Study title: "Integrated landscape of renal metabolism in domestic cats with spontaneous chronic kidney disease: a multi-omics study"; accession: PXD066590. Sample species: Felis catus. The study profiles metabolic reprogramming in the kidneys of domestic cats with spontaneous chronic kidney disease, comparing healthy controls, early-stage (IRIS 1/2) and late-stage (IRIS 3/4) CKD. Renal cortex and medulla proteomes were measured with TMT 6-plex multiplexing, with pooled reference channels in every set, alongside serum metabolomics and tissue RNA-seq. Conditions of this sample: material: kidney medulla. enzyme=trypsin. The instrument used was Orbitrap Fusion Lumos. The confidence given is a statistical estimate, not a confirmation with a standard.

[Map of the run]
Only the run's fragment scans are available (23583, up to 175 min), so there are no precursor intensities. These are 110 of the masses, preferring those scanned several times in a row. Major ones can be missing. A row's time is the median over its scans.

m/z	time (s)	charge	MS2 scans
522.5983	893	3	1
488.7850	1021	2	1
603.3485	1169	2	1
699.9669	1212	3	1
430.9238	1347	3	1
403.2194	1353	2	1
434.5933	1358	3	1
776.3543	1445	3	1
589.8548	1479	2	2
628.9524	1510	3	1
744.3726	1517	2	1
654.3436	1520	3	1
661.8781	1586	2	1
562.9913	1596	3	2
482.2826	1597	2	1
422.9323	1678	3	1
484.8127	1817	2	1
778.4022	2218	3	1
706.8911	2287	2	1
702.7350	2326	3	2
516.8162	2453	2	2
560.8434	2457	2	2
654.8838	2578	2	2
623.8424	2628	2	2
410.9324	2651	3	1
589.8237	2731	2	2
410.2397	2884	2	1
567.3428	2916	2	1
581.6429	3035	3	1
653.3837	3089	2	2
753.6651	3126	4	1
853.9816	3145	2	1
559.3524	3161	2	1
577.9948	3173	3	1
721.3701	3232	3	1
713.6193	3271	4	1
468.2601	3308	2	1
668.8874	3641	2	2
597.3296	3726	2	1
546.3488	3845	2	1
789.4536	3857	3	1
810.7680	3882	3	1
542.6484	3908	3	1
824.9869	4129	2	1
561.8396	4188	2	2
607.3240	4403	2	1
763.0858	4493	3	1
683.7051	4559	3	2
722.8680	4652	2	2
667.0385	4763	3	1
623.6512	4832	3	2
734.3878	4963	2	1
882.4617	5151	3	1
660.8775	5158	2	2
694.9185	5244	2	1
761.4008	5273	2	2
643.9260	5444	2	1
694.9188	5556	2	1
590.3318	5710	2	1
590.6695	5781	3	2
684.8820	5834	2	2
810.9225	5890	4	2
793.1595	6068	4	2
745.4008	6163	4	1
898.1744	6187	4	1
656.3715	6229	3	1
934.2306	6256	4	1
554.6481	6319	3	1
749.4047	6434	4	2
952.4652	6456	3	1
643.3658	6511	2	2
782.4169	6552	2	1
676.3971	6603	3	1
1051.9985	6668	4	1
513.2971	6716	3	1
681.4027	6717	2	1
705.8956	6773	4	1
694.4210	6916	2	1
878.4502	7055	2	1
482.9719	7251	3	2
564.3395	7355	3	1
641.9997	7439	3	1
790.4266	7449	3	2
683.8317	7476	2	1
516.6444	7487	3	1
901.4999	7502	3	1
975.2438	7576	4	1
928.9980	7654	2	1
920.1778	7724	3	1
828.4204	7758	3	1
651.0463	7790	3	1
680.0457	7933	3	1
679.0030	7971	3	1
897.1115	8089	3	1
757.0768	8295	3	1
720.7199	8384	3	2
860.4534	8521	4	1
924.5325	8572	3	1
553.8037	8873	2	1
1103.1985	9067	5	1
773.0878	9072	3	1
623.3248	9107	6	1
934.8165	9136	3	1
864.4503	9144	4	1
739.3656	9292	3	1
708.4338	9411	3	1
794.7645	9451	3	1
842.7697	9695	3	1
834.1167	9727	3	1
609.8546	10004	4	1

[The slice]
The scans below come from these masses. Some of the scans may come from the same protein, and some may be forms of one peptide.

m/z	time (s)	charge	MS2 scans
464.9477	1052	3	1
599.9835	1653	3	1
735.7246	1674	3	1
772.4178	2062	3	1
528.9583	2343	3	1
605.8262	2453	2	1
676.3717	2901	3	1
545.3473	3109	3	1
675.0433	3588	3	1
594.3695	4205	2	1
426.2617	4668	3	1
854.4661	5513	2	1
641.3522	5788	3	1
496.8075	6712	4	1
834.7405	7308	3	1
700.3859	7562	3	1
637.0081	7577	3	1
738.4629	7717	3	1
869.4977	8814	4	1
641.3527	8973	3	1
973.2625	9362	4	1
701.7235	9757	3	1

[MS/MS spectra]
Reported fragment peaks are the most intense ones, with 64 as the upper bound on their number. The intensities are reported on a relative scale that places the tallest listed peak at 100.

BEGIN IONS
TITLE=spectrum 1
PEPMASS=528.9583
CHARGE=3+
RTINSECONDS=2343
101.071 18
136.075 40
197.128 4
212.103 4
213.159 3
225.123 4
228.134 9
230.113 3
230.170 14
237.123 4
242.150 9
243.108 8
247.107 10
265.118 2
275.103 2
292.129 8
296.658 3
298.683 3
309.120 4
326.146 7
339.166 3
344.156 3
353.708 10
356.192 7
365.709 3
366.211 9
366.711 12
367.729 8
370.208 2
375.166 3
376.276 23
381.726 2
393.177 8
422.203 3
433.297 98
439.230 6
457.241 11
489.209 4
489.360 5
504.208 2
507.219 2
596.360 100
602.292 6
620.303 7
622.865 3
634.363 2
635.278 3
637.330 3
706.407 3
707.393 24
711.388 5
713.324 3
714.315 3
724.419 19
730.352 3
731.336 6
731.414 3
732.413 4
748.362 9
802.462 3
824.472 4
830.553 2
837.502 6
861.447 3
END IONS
Peptide: INQTYQLQYGK(tmt) [very strong]
From: Annexin (ANXA5, A0ABI7ZFW7)
Marked peaks: {"Q immonium": 101.071, "Y immonium": 136.075, "internal QT-H2O": 212.103, "b2": 228.134, "internal QT": 230.113, "tag ion": 230.170, "internal TY-CO": 237.123, "internal QL": 242.150, "internal NQ": 243.108, "internal TY-H2O": 247.107, "internal TY": 265.118, "internal YQ": 292.129, "y3++": 298.683, "internal NQT-H2O": 326.146, "b3-NH3": 339.166, "internal NQT": 344.156, "b3": 356.192, "internal QLQ": 370.208, "internal QTY-H2O": 375.166, "y1": 376.276, "internal QTY": 393.177, "y2": 433.297, "b4-H2O": 439.230, "b4": 457.241, "internal NQTY": 507.219, "y3": 596.360, "b5-H2O": 602.292, "b5": 620.303, "y4-H2O": 706.407, "y4-NH3": 707.393, "y4": 724.419, "b6-H2O": 730.352, "b6-NH3": 731.336, "b6": 748.362, "y5": 837.502, "b7": 861.447}

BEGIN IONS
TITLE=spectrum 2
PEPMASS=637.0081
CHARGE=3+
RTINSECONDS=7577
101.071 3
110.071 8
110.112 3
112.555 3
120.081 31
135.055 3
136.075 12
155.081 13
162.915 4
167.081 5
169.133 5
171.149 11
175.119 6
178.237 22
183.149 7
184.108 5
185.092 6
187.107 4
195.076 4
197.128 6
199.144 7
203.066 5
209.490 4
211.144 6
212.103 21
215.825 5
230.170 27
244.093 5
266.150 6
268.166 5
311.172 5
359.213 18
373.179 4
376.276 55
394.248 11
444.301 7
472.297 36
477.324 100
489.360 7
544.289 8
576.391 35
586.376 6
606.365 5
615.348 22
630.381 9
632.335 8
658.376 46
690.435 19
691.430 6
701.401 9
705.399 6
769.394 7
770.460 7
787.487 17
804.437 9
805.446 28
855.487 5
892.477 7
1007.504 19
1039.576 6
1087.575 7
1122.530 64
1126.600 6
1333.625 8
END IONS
Peptide: (tmt)-ELWFSDDPNVTK(tmt) [very strong]
From: Apoptosis inducing factor mitochondria associated 1 (AIFM1, A0ABI7W2A8)
Marked peaks: {"F immonium": 120.081, "internal PN-CO": 184.108, "internal SD": 203.066, "internal PN": 212.103, "tag ion": 230.170, "internal PNV": 311.172, "b1": 359.213, "y1": 376.276, "y5++": 394.248, "a2": 444.301, "b2": 472.297, "y2": 477.324, "y3": 576.391, "a3": 630.381, "b3": 658.376, "y4": 690.435, "y5-NH3": 770.460, "y5": 787.487, "b4": 805.446, "b5": 892.477, "b6": 1007.504, "b7": 1122.530, "b9": 1333.625}

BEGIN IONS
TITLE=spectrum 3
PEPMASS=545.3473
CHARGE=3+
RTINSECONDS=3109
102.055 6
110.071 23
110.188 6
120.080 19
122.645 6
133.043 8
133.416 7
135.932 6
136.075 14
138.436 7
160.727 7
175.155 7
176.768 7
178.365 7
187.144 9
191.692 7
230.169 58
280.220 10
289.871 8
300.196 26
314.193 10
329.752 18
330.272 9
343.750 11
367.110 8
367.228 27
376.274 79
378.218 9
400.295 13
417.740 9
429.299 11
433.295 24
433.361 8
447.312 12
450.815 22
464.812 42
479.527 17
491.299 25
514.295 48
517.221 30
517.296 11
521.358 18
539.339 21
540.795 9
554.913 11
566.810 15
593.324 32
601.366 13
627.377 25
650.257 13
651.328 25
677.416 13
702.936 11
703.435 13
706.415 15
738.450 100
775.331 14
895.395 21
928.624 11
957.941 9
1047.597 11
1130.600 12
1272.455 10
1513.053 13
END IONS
Peptide: (tmt)-K(tmt)VLELC(cam)GK(tmt) [very strong]
From: ES1 protein homolog, mitochondrial (A0ABI7YWJ1)
Marked peaks: {"E immonium": 102.055, "C(cam) immonium": 133.043, "tag ion": 230.169, "b2++": 343.750, "y1": 376.274, "b3++": 400.295, "y2": 433.295, "b4++": 464.812, "b5++": 521.358, "p-H2O+++": 539.339, "y3": 593.324, "b6++": 601.366, "y4": 706.415, "b4": 928.624, "y7": 1047.597}

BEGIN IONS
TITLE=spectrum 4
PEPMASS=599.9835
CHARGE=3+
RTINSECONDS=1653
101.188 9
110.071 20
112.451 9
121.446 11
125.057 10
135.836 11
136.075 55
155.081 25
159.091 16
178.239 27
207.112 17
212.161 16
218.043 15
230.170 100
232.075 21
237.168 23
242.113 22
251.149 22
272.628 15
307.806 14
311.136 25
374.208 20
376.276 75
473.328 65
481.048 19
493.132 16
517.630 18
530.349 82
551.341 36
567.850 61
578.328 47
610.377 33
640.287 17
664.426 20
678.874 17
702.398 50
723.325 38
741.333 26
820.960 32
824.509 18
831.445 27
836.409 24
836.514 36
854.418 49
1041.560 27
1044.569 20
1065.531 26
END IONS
Peptide: IHC(cam)TQTLLEGDGPK(tmt) [very strong]
From: Cellular retinoic acid binding protein 1 (CRABP1, A0ABI7YFG4)
Marked peaks: {"H immonium": 110.071, "tag ion": 230.170, "y2++": 237.168, "b2": 251.149, "y1": 376.276, "y2": 473.328, "y3": 530.349, "b5": 640.287, "y5": 702.398, "b6-H2O": 723.325, "b6": 741.333, "y6": 831.445, "b7-H2O": 836.409, "b7": 854.418}

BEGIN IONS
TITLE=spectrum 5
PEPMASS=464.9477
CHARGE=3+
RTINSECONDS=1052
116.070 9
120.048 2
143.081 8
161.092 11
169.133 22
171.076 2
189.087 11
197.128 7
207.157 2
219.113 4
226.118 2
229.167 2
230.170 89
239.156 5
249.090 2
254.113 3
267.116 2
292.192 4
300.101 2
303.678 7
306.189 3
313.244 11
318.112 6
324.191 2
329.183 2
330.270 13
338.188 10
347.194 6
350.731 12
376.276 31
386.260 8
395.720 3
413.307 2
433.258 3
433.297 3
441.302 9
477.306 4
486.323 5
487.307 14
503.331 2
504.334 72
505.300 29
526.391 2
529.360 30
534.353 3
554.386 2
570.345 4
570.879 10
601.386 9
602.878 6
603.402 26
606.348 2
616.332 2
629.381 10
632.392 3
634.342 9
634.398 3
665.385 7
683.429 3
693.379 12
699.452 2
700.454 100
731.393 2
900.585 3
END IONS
Peptide: STM(ox)K(tmt)PVQK(tmt) [very strong]
From: 78 kDa glucose-regulated protein (HSPA5, A0ABI7ZXH2)
Marked peaks: {"a2": 161.092, "internal PV-CO": 169.133, "b2-H2O": 171.076, "b2": 189.087, "internal PV": 197.128, "tag ion": 230.170, "internal TM(ox)": 249.090, "b3-H2O": 318.112, "b4-H2O++": 338.188, "b4++": 347.194, "y4++": 350.731, "y1": 376.276, "b5++": 395.720, "internal M(ox)K(tmt)-CO": 477.306, "y2-H2O": 486.323, "y2-NH3": 487.307, "y2": 504.334, "internal M(ox)K(tmt)": 505.300, "y5++": 529.360, "internal K(tmt)PV": 554.386, "y6-CH4SO++": 570.879, "y6++": 602.878, "y3": 603.402, "internal TM(ox)K(tmt)": 606.348, "b4-CH4SO": 629.381, "a4": 665.385, "y4-NH3": 683.429, "b4": 693.379, "y4": 700.454}

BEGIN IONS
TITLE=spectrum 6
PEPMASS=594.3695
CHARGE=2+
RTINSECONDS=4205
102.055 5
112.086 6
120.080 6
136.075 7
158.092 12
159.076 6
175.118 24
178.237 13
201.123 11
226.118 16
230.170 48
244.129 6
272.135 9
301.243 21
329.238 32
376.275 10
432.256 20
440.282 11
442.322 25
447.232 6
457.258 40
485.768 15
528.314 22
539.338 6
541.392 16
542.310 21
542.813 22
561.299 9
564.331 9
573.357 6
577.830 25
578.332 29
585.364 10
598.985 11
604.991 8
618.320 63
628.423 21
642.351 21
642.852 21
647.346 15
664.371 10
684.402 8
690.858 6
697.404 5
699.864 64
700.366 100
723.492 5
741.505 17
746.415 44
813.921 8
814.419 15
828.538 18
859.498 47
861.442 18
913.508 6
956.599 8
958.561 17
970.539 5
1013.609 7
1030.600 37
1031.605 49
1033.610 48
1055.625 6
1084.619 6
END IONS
Peptide: (tmt)-VLVSLSAGGR [very strong]
From: Annexin (ANXA5, A0ABI7ZFW7)
Marked peaks: {"R-NH3 immonium": 112.086, "y1-NH3": 158.092, "y1": 175.118, "tag ion": 230.170, "y3-NH3": 272.135, "a1": 301.243, "b1": 329.238, "b2": 442.322, "y5": 447.232, "b3": 541.392, "p-H2O++": 585.364, "b4": 628.423, "y7": 647.346, "b5-H2O": 723.492, "b5": 741.505, "y8": 746.415, "b6": 828.538, "y9": 859.498, "b8": 956.599, "b9": 1013.609}

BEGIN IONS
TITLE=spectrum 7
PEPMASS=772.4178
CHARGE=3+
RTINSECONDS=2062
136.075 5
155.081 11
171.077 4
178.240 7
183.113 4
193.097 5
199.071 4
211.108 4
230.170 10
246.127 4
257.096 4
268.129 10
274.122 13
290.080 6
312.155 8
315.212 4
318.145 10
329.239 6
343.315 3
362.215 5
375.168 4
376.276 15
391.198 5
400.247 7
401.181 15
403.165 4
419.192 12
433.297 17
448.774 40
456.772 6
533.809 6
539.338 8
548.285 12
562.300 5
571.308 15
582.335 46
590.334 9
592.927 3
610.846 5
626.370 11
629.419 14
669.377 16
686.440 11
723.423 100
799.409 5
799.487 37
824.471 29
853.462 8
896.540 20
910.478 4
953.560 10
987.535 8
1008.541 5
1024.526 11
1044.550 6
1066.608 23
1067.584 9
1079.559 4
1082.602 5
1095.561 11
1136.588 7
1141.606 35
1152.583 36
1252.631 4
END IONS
Peptide: (tmt)-VGP(ox)P(ox)GPSGNAGPP(ox)GPP(ox)GPVGK(tmt) [moderate]
From: Collagen type I alpha 1 chain (COL1A1, A0ABI7YWL3), if the peptide is right
Marked peaks: {"internal GP": 155.081, "internal GP(ox)": 171.077, "internal PP(ox)-CO": 183.113, "internal PP(ox)": 211.108, "tag ion": 230.170, "internal P(ox)GP": 268.129, "y4++": 315.212, "b1": 329.239, "y1": 376.276, "y6++": 400.247, "y2": 433.297, "y7++": 448.774, "y9++": 533.809, "y10++": 582.335, "y11++": 610.846, "y4": 629.419, "b5": 669.377, "y5": 686.440, "y6": 799.487, "b7": 853.462, "y7": 896.540, "b8": 910.478, "y8": 953.560, "b9": 1024.526, "y9": 1066.608, "b10": 1095.561, "b11": 1152.583}

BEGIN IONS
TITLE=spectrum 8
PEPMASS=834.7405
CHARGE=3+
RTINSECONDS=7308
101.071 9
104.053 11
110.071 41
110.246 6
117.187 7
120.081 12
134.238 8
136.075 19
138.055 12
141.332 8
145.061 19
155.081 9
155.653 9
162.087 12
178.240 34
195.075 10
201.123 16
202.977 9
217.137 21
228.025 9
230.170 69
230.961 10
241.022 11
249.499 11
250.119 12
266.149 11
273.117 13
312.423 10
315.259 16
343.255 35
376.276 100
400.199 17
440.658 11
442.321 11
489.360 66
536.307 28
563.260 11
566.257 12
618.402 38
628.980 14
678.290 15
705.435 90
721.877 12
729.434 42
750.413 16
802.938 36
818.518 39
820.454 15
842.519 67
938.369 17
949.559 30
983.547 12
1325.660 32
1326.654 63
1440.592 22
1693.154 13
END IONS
Peptide: VYHYDMETESGQLMLSELK(tmt) [very strong]
From: CN hydrolase domain-containing protein (VNN1, A0ABI7XBF9)
Marked peaks: {"Q immonium": 101.071, "M immonium": 104.053, "H immonium": 110.071, "Y immonium": 136.075, "tag ion": 230.170, "y1": 376.276, "b3": 400.199, "y2": 489.360, "b4": 563.260, "y3": 618.402, "b5": 678.290, "y4": 705.435, "y5": 818.518, "b7": 938.369, "y6": 949.559}

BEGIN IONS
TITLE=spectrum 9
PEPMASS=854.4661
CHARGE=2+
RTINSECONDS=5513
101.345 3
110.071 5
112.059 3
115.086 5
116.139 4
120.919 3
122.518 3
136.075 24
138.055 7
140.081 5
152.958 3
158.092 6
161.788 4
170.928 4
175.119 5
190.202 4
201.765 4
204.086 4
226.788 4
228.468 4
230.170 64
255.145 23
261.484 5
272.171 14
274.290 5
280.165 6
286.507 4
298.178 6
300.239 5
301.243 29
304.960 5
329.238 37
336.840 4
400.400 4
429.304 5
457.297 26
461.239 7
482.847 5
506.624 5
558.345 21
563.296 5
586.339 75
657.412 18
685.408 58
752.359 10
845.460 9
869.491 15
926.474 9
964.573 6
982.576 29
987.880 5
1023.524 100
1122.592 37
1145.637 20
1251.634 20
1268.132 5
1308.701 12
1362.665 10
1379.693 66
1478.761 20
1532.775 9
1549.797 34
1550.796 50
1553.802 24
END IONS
Peptide: (tmt)-VQEVPSLYYQPR [very strong]
From: Pregnancy zone protein-like (PZP, A0ABI7YCX2)
Marked peaks: {"Y immonium": 136.075, "y1-NH3": 158.092, "y1": 175.119, "tag ion": 230.170, "y2-NH3": 255.145, "y2": 272.171, "internal PSL-H2O": 280.165, "internal PSL": 298.178, "a1": 301.243, "b1": 329.238, "a2": 429.304, "b2": 457.297, "internal PSLY": 461.239, "a3": 558.345, "y4": 563.296, "b3": 586.339, "a4": 657.412, "b4": 685.408, "internal PSLYYQ": 752.359, "p-H2O++": 845.460, "b6": 869.491, "y7": 926.474, "b7-H2O": 964.573, "b7": 982.576, "y8": 1023.524, "y9": 1122.592, "b8": 1145.637, "y10": 1251.634, "b9": 1308.701, "y11-NH3": 1362.665, "y11": 1379.693}

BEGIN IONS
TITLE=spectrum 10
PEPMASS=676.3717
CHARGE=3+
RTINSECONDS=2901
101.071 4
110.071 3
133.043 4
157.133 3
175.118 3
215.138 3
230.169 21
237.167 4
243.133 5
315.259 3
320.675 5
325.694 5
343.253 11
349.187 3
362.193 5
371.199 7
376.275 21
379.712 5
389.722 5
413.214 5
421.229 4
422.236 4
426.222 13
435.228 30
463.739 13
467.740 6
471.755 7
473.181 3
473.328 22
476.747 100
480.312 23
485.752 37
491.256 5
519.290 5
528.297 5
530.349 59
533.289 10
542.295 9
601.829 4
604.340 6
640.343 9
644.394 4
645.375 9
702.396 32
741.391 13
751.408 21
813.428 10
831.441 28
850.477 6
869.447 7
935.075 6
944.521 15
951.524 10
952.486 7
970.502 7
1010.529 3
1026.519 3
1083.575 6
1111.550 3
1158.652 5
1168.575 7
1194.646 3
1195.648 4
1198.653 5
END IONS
Relative to scan 4, the neutral mass is about 229.16 Da heavier. The peaks in common include scan 4's y1, y2, y2++, y3, y5 and y6. Shifted by that mass: that scan's b2 to 480.312, b5 to 869.447, b6 to 970.502, b7 to 1083.575.
Peptide: (tmt)-IHC(cam)TQTLLEGDGPK(tmt) [very strong]
From: Cellular retinoic acid binding protein 1 (CRABP1, A0ABI7YFG4)
Marked peaks: {"Q immonium": 101.071, "H immonium": 110.071, "C(cam) immonium": 133.043, "internal TL": 215.138, "tag ion": 230.169, "y2++": 237.167, "internal LE": 243.133, "a1": 315.259, "b3++": 320.675, "b1": 343.253, "b4-H2O++": 362.193, "b4++": 371.199, "y1": 376.275, "b5-H2O++": 426.222, "b5++": 435.228, "y2": 473.328, "b6-H2O++": 476.747, "b2": 480.312, "b6++": 485.752, "y3": 530.349, "b7-H2O++": 533.289, "b7++": 542.295, "b3": 640.343, "y4": 645.375, "y5": 702.396, "b4": 741.391, "y6-H2O": 813.428, "y6": 831.441, "b5": 869.447, "y7": 944.521, "b6-H2O": 952.486, "b6": 970.502, "b7": 1083.575, "y9": 1158.652}

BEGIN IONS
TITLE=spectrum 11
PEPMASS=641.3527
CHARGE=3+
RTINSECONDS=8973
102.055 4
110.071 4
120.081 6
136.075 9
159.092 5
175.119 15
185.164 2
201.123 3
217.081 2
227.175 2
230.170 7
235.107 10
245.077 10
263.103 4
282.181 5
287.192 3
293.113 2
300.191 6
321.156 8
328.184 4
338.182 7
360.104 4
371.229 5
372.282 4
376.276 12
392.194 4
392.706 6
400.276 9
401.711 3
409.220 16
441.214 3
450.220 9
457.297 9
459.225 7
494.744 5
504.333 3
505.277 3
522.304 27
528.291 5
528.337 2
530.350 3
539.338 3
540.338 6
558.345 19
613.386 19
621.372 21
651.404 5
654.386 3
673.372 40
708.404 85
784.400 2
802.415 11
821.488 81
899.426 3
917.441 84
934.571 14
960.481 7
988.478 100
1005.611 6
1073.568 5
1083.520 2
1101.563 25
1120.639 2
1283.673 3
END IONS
Peptide: (tmt)-GLGTDEDAIISVLAYR [very strong]
From: Annexin (ANXA5, A0ABI7ZFW7)
Marked peaks: {"E immonium": 102.055, "Y immonium": 136.075, "y1": 175.119, "internal IS": 201.123, "internal TD": 217.081, "internal II": 227.175, "tag ion": 230.170, "internal AY": 235.107, "internal DE": 245.077, "internal ISV-H2O": 282.181, "b1": 287.192, "internal ISV": 300.191, "y2-NH3": 321.156, "y2": 338.182, "internal DED": 360.104, "internal SVLA": 371.229, "a2": 372.282, "y3-NH3": 392.194, "b2": 400.276, "y3": 409.220, "b3": 457.297, "y4-NH3": 505.277, "y4": 522.304, "a4": 530.350, "b4-H2O": 540.338, "b4": 558.345, "y5": 621.372, "b5": 673.372, "y6": 708.404, "b6-H2O": 784.400, "b6": 802.415, "y7": 821.488, "b7-H2O": 899.426, "b7": 917.441, "y8": 934.571, "a8": 960.481, "b8": 988.478, "y9": 1005.611, "a9": 1073.568, "b9": 1101.563, "y10": 1120.639, "b11-H2O": 1283.673}

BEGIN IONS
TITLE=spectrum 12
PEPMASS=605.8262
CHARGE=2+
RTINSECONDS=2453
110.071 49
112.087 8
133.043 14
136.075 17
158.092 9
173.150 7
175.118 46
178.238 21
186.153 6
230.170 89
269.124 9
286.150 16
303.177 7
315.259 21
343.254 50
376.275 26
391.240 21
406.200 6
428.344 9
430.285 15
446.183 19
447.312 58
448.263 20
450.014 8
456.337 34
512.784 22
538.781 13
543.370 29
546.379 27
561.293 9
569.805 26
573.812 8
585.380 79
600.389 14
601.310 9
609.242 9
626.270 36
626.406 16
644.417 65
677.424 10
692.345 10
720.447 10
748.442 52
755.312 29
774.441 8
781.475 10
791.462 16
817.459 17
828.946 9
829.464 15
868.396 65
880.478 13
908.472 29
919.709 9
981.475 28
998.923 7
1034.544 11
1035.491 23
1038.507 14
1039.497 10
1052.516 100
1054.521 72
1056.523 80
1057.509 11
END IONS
Peptide: (tmt)-LIEYC(cam)QR [very strong]
From: 10-formyltetrahydrofolate dehydrogenase (ALDH1L1, A0ABI7XFW3)
Marked peaks: {"R-NH3 immonium": 112.087, "C(cam) immonium": 133.043, "Y immonium": 136.075, "y1-NH3": 158.092, "y1": 175.118, "tag ion": 230.170, "y2-NH3": 286.150, "y2": 303.177, "a1": 315.259, "b1": 343.254, "a2": 428.344, "y3-NH3": 446.183, "b2": 456.337, "b3": 585.380, "y4-NH3": 609.242, "y4": 626.270, "a4": 720.447, "b4": 748.442, "y5": 755.312, "y6": 868.396, "a5": 880.478, "b5": 908.472}

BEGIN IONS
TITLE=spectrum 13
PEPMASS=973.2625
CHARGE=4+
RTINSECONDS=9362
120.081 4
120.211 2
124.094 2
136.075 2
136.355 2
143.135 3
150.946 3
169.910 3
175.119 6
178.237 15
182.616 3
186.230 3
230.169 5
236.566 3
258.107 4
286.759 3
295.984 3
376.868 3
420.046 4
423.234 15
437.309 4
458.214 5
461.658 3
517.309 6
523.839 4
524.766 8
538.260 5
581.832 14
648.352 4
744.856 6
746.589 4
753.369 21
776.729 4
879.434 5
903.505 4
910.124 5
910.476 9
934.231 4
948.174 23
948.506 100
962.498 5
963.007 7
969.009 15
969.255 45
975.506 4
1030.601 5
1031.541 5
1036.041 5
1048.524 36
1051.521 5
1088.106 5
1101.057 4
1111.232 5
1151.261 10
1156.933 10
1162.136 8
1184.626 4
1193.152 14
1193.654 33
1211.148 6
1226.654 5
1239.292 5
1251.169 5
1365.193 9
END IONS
Peptide: (tmt)-SSRPEFDWRDPLLLEEQLTADEILIRDTFR [strong]
From: Glutaryl-CoA dehydrogenase, mitochondrial (GCDH, A0ABI8ART4)
Marked peaks: {"F immonium": 120.081, "y1": 175.119, "tag ion": 230.169, "y3": 423.234, "internal PLLL": 437.309, "internal DWR": 458.214, "y8++": 517.309, "b7++": 524.766, "y4": 538.260, "y9++": 581.832, "b10-NH3++": 744.856, "b10++": 753.369, "b17+++": 776.729, "y7-NH3": 903.505, "b21+++": 910.124, "y15++": 910.476, "y23+++": 948.174, "b14-NH3++": 963.007, "p-NH3++++": 969.009, "p-NH3++++ isotope": 969.255, "y17++": 1031.541, "b15++": 1036.041, "b7": 1048.524, "y20++": 1193.152, "y20++ isotope": 1193.654}

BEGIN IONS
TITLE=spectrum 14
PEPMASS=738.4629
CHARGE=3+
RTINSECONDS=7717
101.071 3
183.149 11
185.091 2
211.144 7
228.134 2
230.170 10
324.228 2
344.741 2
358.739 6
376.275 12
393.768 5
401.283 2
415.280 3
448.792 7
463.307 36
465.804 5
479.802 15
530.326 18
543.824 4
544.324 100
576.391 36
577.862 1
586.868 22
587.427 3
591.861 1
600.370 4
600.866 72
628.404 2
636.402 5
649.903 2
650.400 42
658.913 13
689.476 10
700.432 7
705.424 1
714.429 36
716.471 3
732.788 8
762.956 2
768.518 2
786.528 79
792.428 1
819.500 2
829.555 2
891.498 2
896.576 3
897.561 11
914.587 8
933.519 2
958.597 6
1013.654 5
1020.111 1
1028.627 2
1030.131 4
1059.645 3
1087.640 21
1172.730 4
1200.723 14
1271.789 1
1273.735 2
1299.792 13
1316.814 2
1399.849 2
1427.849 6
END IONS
Peptide: (tmt)-K(tmt)ELEEIVQPIISK(tmt) [very strong]
From: 78 kDa glucose-regulated protein (HSPA5, A0ABI7ZXH2)
Marked peaks: {"Q immonium": 101.071, "internal PI-CO": 183.149, "internal PI": 211.144, "internal VQ": 228.134, "tag ion": 230.170, "internal PII": 324.228, "b2++": 358.739, "y1": 376.275, "y5++": 393.768, "b3++": 415.280, "y6-H2O++": 448.792, "y2": 463.307, "b4++": 479.802, "b5++": 544.324, "y3": 576.391, "b1": 587.427, "b6-H2O++": 591.861, "b6++": 600.866, "b7++": 650.400, "y4": 689.476, "b8-H2O++": 705.424, "b8++": 714.429, "b2": 716.471, "p-NH3+++": 732.788, "b9++": 762.956, "y5-H2O": 768.518, "y5": 786.528, "b10++": 819.500, "b3": 829.555, "y6-H2O": 896.576, "y6-NH3": 897.561, "y6": 914.587, "b4": 958.597, "y7": 1013.654, "a5": 1059.645, "b5": 1087.640, "a6": 1172.730, "b6": 1200.723, "a7": 1271.789, "b7": 1299.792, "a8": 1399.849, "b8": 1427.849}

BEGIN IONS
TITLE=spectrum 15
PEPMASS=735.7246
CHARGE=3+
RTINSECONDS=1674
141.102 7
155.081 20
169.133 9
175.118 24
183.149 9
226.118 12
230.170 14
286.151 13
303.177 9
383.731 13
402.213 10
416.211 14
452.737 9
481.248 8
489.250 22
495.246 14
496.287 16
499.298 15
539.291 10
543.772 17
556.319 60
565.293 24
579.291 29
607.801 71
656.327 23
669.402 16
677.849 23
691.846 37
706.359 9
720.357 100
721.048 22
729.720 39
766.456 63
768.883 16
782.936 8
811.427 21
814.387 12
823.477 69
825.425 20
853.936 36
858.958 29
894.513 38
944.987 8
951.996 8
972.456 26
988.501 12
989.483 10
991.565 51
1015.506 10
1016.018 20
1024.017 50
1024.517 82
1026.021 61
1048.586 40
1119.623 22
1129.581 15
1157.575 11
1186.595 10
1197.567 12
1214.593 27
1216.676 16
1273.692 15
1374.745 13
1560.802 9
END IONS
Peptide: (tmt)-SGDRGETGPAGPAGPIGPVGAR [very strong]
From: Collagen type I alpha 1 chain (COL1A1, A0ABI7YWL3)
Marked peaks: {"internal GP": 155.081, "y1": 175.118, "internal GPA": 226.118, "tag ion": 230.170, "y3-NH3": 286.151, "y3": 303.177, "y8++": 383.731, "b6++": 416.211, "b3": 489.250, "b8++": 495.246, "y11++": 496.287, "y5": 499.298, "y6-NH3": 539.291, "b9++": 543.772, "y6": 556.319, "b10++": 579.291, "b11++": 607.801, "b12++": 656.327, "y7": 669.402, "b13++": 691.846, "b14++": 720.357, "p-H2O+++": 729.720, "y8": 766.456, "b15++": 768.883, "b6-NH3": 814.387, "y9": 823.477, "b16++": 825.425, "b17++": 853.936, "y19++": 858.958, "y10": 894.513, "y21++": 944.987, "b19++": 951.996, "b8-NH3": 972.456, "b8": 989.483, "y11": 991.565, "b21++": 1016.018, "y12": 1048.586, "y13": 1119.623, "a10": 1129.581, "b10": 1157.575, "a11": 1186.595, "b11-NH3": 1197.567, "b11": 1214.593, "y14": 1216.676, "y15": 1273.692, "y16": 1374.745, "y18": 1560.802}

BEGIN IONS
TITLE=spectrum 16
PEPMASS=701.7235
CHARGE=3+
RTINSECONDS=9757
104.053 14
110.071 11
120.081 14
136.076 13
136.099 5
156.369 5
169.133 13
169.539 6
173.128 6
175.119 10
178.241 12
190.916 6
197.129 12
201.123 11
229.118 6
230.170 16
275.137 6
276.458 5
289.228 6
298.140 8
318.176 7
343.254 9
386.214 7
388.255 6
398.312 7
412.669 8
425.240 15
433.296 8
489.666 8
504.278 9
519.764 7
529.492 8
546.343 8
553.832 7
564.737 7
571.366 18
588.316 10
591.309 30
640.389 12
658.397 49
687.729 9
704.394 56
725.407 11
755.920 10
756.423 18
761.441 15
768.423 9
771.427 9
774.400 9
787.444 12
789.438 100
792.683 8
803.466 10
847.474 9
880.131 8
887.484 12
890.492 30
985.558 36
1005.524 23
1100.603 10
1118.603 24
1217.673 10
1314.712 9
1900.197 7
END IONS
Peptide: (tmt)-LLDSMPVLDSVLSESLR [very strong]
From: Prostacyclin synthase (PTGIS, A0ABI7XVQ9)
Marked peaks: {"M immonium": 104.053, "internal PV-CO": 169.133, "internal LS-CO": 173.128, "y1": 175.119, "internal PV": 197.129, "internal LS": 201.123, "internal LD": 229.118, "tag ion": 230.170, "b1": 343.254, "internal PVLD": 425.240, "y4": 504.278, "b3": 571.366, "y5": 591.309, "b4-H2O": 640.389, "b4": 658.397, "y6": 704.394, "a5": 761.441, "b5-H2O": 771.427, "b5": 789.438, "y7": 803.466, "y8": 890.492, "b7": 985.558, "y9": 1005.524, "y10-H2O": 1100.603, "y10": 1118.603, "y11": 1217.673}

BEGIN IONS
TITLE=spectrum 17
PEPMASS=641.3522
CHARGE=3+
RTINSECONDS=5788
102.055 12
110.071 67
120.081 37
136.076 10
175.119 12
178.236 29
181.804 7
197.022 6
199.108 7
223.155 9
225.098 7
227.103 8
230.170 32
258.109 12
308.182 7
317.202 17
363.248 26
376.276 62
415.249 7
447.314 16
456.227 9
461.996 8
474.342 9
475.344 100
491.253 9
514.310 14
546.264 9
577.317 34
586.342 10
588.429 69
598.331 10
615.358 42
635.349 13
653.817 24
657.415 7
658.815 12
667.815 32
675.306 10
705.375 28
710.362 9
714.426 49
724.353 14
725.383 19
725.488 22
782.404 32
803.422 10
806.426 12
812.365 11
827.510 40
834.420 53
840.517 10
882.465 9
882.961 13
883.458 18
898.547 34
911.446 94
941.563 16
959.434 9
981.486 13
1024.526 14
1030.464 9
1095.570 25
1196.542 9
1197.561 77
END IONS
Peptide: (tmt)-SPYQEFTDHLVK(tmt) [very strong]
From: Small ribosomal subunit protein uS5 (RPS2, A0ABI7WAC1)
Marked peaks: {"E immonium": 102.055, "H immonium": 110.071, "F immonium": 120.081, "Y immonium": 136.076, "tag ion": 230.170, "internal QE": 258.109, "b1": 317.202, "y4++": 363.248, "y1": 376.276, "y2": 475.344, "b3": 577.317, "y3": 588.429, "p-H2O+++": 635.349, "b9-H2O++": 658.815, "b9++": 667.815, "b4": 705.375, "b10++": 724.353, "y4": 725.488, "y11++": 803.422, "a5": 806.426, "b5": 834.420, "y5": 840.517, "y6": 941.563, "b6": 981.486, "b8": 1197.561}

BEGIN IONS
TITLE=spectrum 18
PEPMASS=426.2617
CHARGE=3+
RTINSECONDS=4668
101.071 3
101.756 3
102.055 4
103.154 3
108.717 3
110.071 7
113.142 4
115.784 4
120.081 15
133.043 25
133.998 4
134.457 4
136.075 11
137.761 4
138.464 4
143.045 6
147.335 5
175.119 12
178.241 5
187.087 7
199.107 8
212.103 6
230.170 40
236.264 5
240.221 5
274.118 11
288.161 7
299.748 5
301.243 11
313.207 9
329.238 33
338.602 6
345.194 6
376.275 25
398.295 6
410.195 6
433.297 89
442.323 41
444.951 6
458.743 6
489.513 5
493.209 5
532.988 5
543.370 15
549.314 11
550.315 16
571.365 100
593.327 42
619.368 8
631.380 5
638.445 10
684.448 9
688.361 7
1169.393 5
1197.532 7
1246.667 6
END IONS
Against scan 3, this peptide measures about 357.26 Da lighter. Shared peaks include that scan's y1, y2 and y3. Moved by the same mass: that scan's b4 to 571.365 (b3 here).
Peptide: (tmt)-VLELC(cam)GK(tmt) [very strong]
From: ES1 protein homolog, mitochondrial (A0ABI7YWJ1)
Marked peaks: {"E immonium": 102.055, "C(cam) immonium": 133.043, "tag ion": 230.170, "a1": 301.243, "b1": 329.238, "y4-NH3++": 345.194, "y1": 376.275, "y2": 433.297, "b2": 442.323, "a3": 543.370, "b3": 571.365, "y3": 593.327, "b4": 684.448}

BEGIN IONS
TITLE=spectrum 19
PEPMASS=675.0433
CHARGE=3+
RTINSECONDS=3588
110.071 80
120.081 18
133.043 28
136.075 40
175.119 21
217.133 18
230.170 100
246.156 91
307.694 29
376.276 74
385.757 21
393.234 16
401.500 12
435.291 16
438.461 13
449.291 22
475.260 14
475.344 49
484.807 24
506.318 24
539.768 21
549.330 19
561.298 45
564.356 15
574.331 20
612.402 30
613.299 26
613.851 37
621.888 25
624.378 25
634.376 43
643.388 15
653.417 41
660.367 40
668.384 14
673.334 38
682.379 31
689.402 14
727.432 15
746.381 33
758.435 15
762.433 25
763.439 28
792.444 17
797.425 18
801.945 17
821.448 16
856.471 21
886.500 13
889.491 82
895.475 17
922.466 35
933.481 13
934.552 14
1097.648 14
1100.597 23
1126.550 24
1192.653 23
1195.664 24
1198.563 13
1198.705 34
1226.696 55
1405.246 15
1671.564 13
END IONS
Peptide: (tmt)-RLDALVAEEHVTVDAR [very strong]
From: Nudix hydrolase domain-containing protein (NUDT5, A0ABI7Z1V7)
Marked peaks: {"H immonium": 110.071, "y1": 175.119, "tag ion": 230.170, "y2": 246.156, "b3++": 307.694, "b6++": 449.291, "b7++": 484.807, "b8++": 549.330, "y5": 561.298, "b9++": 613.851, "y6": 660.367, "b10++": 682.379, "y7": 797.425, "b14++": 889.491, "b8": 1097.648, "y10": 1126.550, "a9": 1198.705, "b9": 1226.696}

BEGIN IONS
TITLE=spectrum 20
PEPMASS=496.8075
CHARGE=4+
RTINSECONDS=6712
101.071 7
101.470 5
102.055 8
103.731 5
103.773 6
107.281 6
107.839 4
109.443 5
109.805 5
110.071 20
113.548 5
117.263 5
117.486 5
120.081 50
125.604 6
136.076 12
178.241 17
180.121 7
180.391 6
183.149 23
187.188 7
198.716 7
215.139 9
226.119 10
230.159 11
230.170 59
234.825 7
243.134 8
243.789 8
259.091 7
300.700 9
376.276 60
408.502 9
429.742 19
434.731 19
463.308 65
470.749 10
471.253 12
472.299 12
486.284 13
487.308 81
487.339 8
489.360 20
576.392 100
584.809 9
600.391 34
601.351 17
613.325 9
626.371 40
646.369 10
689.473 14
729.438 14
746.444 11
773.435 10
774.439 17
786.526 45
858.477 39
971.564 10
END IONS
Compared with scan 14, the neutral mass is about 229.17 Da lighter. Recurring here: that scan's y1, y2, y3, y4 and y5. Moved by the same mass, divided by the ion's charge: scan 14's b2 to 487.308, b3 to 600.391, b3++ to 300.700, b4 to 729.438, b5 to 858.477.
Peptide: K(tmt)ELEEIVQPIISK(tmt) [strong]; alternatively (tmt)-KELEEIVQPIISK(tmt) [very weak]
Localization is not certain.
From: 78 kDa glucose-regulated protein (HSPA5, A0ABI7ZXH2)
Marked peaks for the first candidate: {"Q immonium": 101.071, "E immonium": 102.055, "internal EL-CO": 215.139, "internal QP": 226.119, "tag ion": 230.170, "internal EL": 243.134, "internal EE": 259.091, "b3++": 300.700, "y1": 376.276, "b5++": 429.742, "y2": 463.308, "b6++": 486.284, "b2": 487.308, "y3": 576.392, "b3": 600.391, "y4": 689.473, "b4": 729.438, "y5": 786.526, "b5": 858.477, "b6": 971.564}

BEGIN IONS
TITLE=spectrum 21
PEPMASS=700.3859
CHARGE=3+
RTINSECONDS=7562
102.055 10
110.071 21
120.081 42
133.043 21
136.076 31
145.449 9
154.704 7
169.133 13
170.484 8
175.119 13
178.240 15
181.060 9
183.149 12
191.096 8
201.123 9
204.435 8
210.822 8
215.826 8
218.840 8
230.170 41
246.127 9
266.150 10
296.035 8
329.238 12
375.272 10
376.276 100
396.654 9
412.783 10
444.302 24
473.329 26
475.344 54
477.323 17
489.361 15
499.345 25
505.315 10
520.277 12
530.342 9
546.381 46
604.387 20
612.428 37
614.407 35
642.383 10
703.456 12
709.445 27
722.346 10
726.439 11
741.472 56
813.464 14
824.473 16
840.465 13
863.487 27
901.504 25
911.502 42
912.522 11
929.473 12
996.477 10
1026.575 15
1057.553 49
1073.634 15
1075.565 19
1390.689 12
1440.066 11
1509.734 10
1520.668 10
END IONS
Peptide: (tmt)-VIGIEC(cam)SSISDYAVK(tmt) [very strong]
From: Protein arginine N-methyltransferase domain-containing protein (FAIM, A0ABI7XIH1)
Marked peaks: {"E immonium": 102.055, "C(cam) immonium": 133.043, "Y immonium": 136.076, "internal SI": 201.123, "tag ion": 230.170, "b1": 329.238, "y1": 376.276, "y2": 475.344, "b3": 499.345, "y3": 546.381, "b4": 612.428, "y4": 709.445, "b5": 741.472, "y5": 824.473, "b6": 901.504, "y6": 911.502, "b8-H2O": 1057.553, "b8": 1075.565}

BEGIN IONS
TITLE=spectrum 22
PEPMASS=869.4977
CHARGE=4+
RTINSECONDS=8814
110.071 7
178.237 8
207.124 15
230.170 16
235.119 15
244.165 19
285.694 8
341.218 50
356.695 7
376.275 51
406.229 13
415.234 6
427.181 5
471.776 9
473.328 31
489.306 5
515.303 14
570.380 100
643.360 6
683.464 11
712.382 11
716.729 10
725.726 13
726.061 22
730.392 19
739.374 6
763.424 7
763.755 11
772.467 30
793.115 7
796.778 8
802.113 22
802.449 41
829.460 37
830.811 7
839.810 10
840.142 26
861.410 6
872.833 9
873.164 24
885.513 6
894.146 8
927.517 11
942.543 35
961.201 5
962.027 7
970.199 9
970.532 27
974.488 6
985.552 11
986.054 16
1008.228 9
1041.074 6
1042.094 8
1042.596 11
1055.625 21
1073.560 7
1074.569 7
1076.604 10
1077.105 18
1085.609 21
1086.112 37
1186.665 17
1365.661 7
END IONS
Peptide: AVDQSVLLMK(tmt)PEAELSPHLVYELLPPK(tmt) [strong]
From: Pregnancy zone protein-like (PZP, A0ABI7YCX2)
Marked peaks: {"H immonium": 110.071, "tag ion": 230.170, "y3++": 285.694, "y1": 376.275, "internal PEAE": 427.181, "y2": 473.328, "y3": 570.380, "y4": 683.464, "b18+++": 725.726, "b18+++ isotope": 726.061, "internal PHLVYE": 739.374, "b19+++": 763.424, "b19+++ isotope": 763.755, "b15++": 927.517, "b16-H2O++": 962.027}

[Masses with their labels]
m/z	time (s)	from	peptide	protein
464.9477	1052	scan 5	STM(ox)K(tmt)PVQK(tmt)	HSPA5
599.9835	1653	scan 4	IHC(cam)TQTLLEGDGPK(tmt)	CRABP1
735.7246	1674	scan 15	(tmt)-SGDRGETGPAGPAGPIGPVGAR	COL1A1
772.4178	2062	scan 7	(tmt)-VGP(ox)P(ox)GPSGNAGPP(ox)GPP(ox)GPVGK(tmt) (uncertain)	COL1A1, if the peptide is right
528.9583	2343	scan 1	INQTYQLQYGK(tmt)	ANXA5
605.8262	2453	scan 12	(tmt)-LIEYC(cam)QR	ALDH1L1
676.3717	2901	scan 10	(tmt)-IHC(cam)TQTLLEGDGPK(tmt)	CRABP1
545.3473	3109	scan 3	(tmt)-K(tmt)VLELC(cam)GK(tmt)	ES1 protein homolog, mitochondrial (A0ABI7YWJ1)
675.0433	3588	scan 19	(tmt)-RLDALVAEEHVTVDAR	NUDT5
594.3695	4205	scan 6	(tmt)-VLVSLSAGGR	ANXA5
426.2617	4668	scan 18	(tmt)-VLELC(cam)GK(tmt)	ES1 protein homolog, mitochondrial (A0ABI7YWJ1)
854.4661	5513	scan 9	(tmt)-VQEVPSLYYQPR	PZP
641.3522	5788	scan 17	(tmt)-SPYQEFTDHLVK(tmt)	RPS2
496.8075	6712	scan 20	K(tmt)ELEEIVQPIISK(tmt) (site uncertain)	HSPA5
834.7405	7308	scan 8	VYHYDMETESGQLMLSELK(tmt)	VNN1
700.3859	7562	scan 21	(tmt)-VIGIEC(cam)SSISDYAVK(tmt)	FAIM
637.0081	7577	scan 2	(tmt)-ELWFSDDPNVTK(tmt)	AIFM1
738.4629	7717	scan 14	(tmt)-K(tmt)ELEEIVQPIISK(tmt)	HSPA5
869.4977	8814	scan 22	AVDQSVLLMK(tmt)PEAELSPHLVYELLPPK(tmt)	PZP
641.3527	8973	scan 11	(tmt)-GLGTDEDAIISVLAYR	ANXA5
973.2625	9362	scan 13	(tmt)-SSRPEFDWRDPLLLEEQLTADEILIRDTFR	GCDH
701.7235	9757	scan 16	(tmt)-LLDSMPVLDSVLSESLR	PTGIS

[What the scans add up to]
- Scans 1, 6 and 11: 3 peptides of Annexin (ANXA5, A0ABI7ZFW7). These scans cover residues 50-65, 145-155 and 172-181 of its 340 residues.
- Scans 3 and 18: 2 peptides of ES1 protein homolog, mitochondrial (A0ABI7YWJ1). These scans cover residues 226-233 of its 233 residues.
- Scans 5, 14 and 20: 2 peptides of 78 kDa glucose-regulated protein (HSPA5, A0ABI7ZXH2). These scans cover residues 337-344 and 621-633 of its 654 residues.
- Scans 9 and 22: 2 peptides of Pregnancy zone protein-like (PZP, A0ABI7YCX2). These scans cover residues 597-623 and 1197-1208 of its 1485 residues.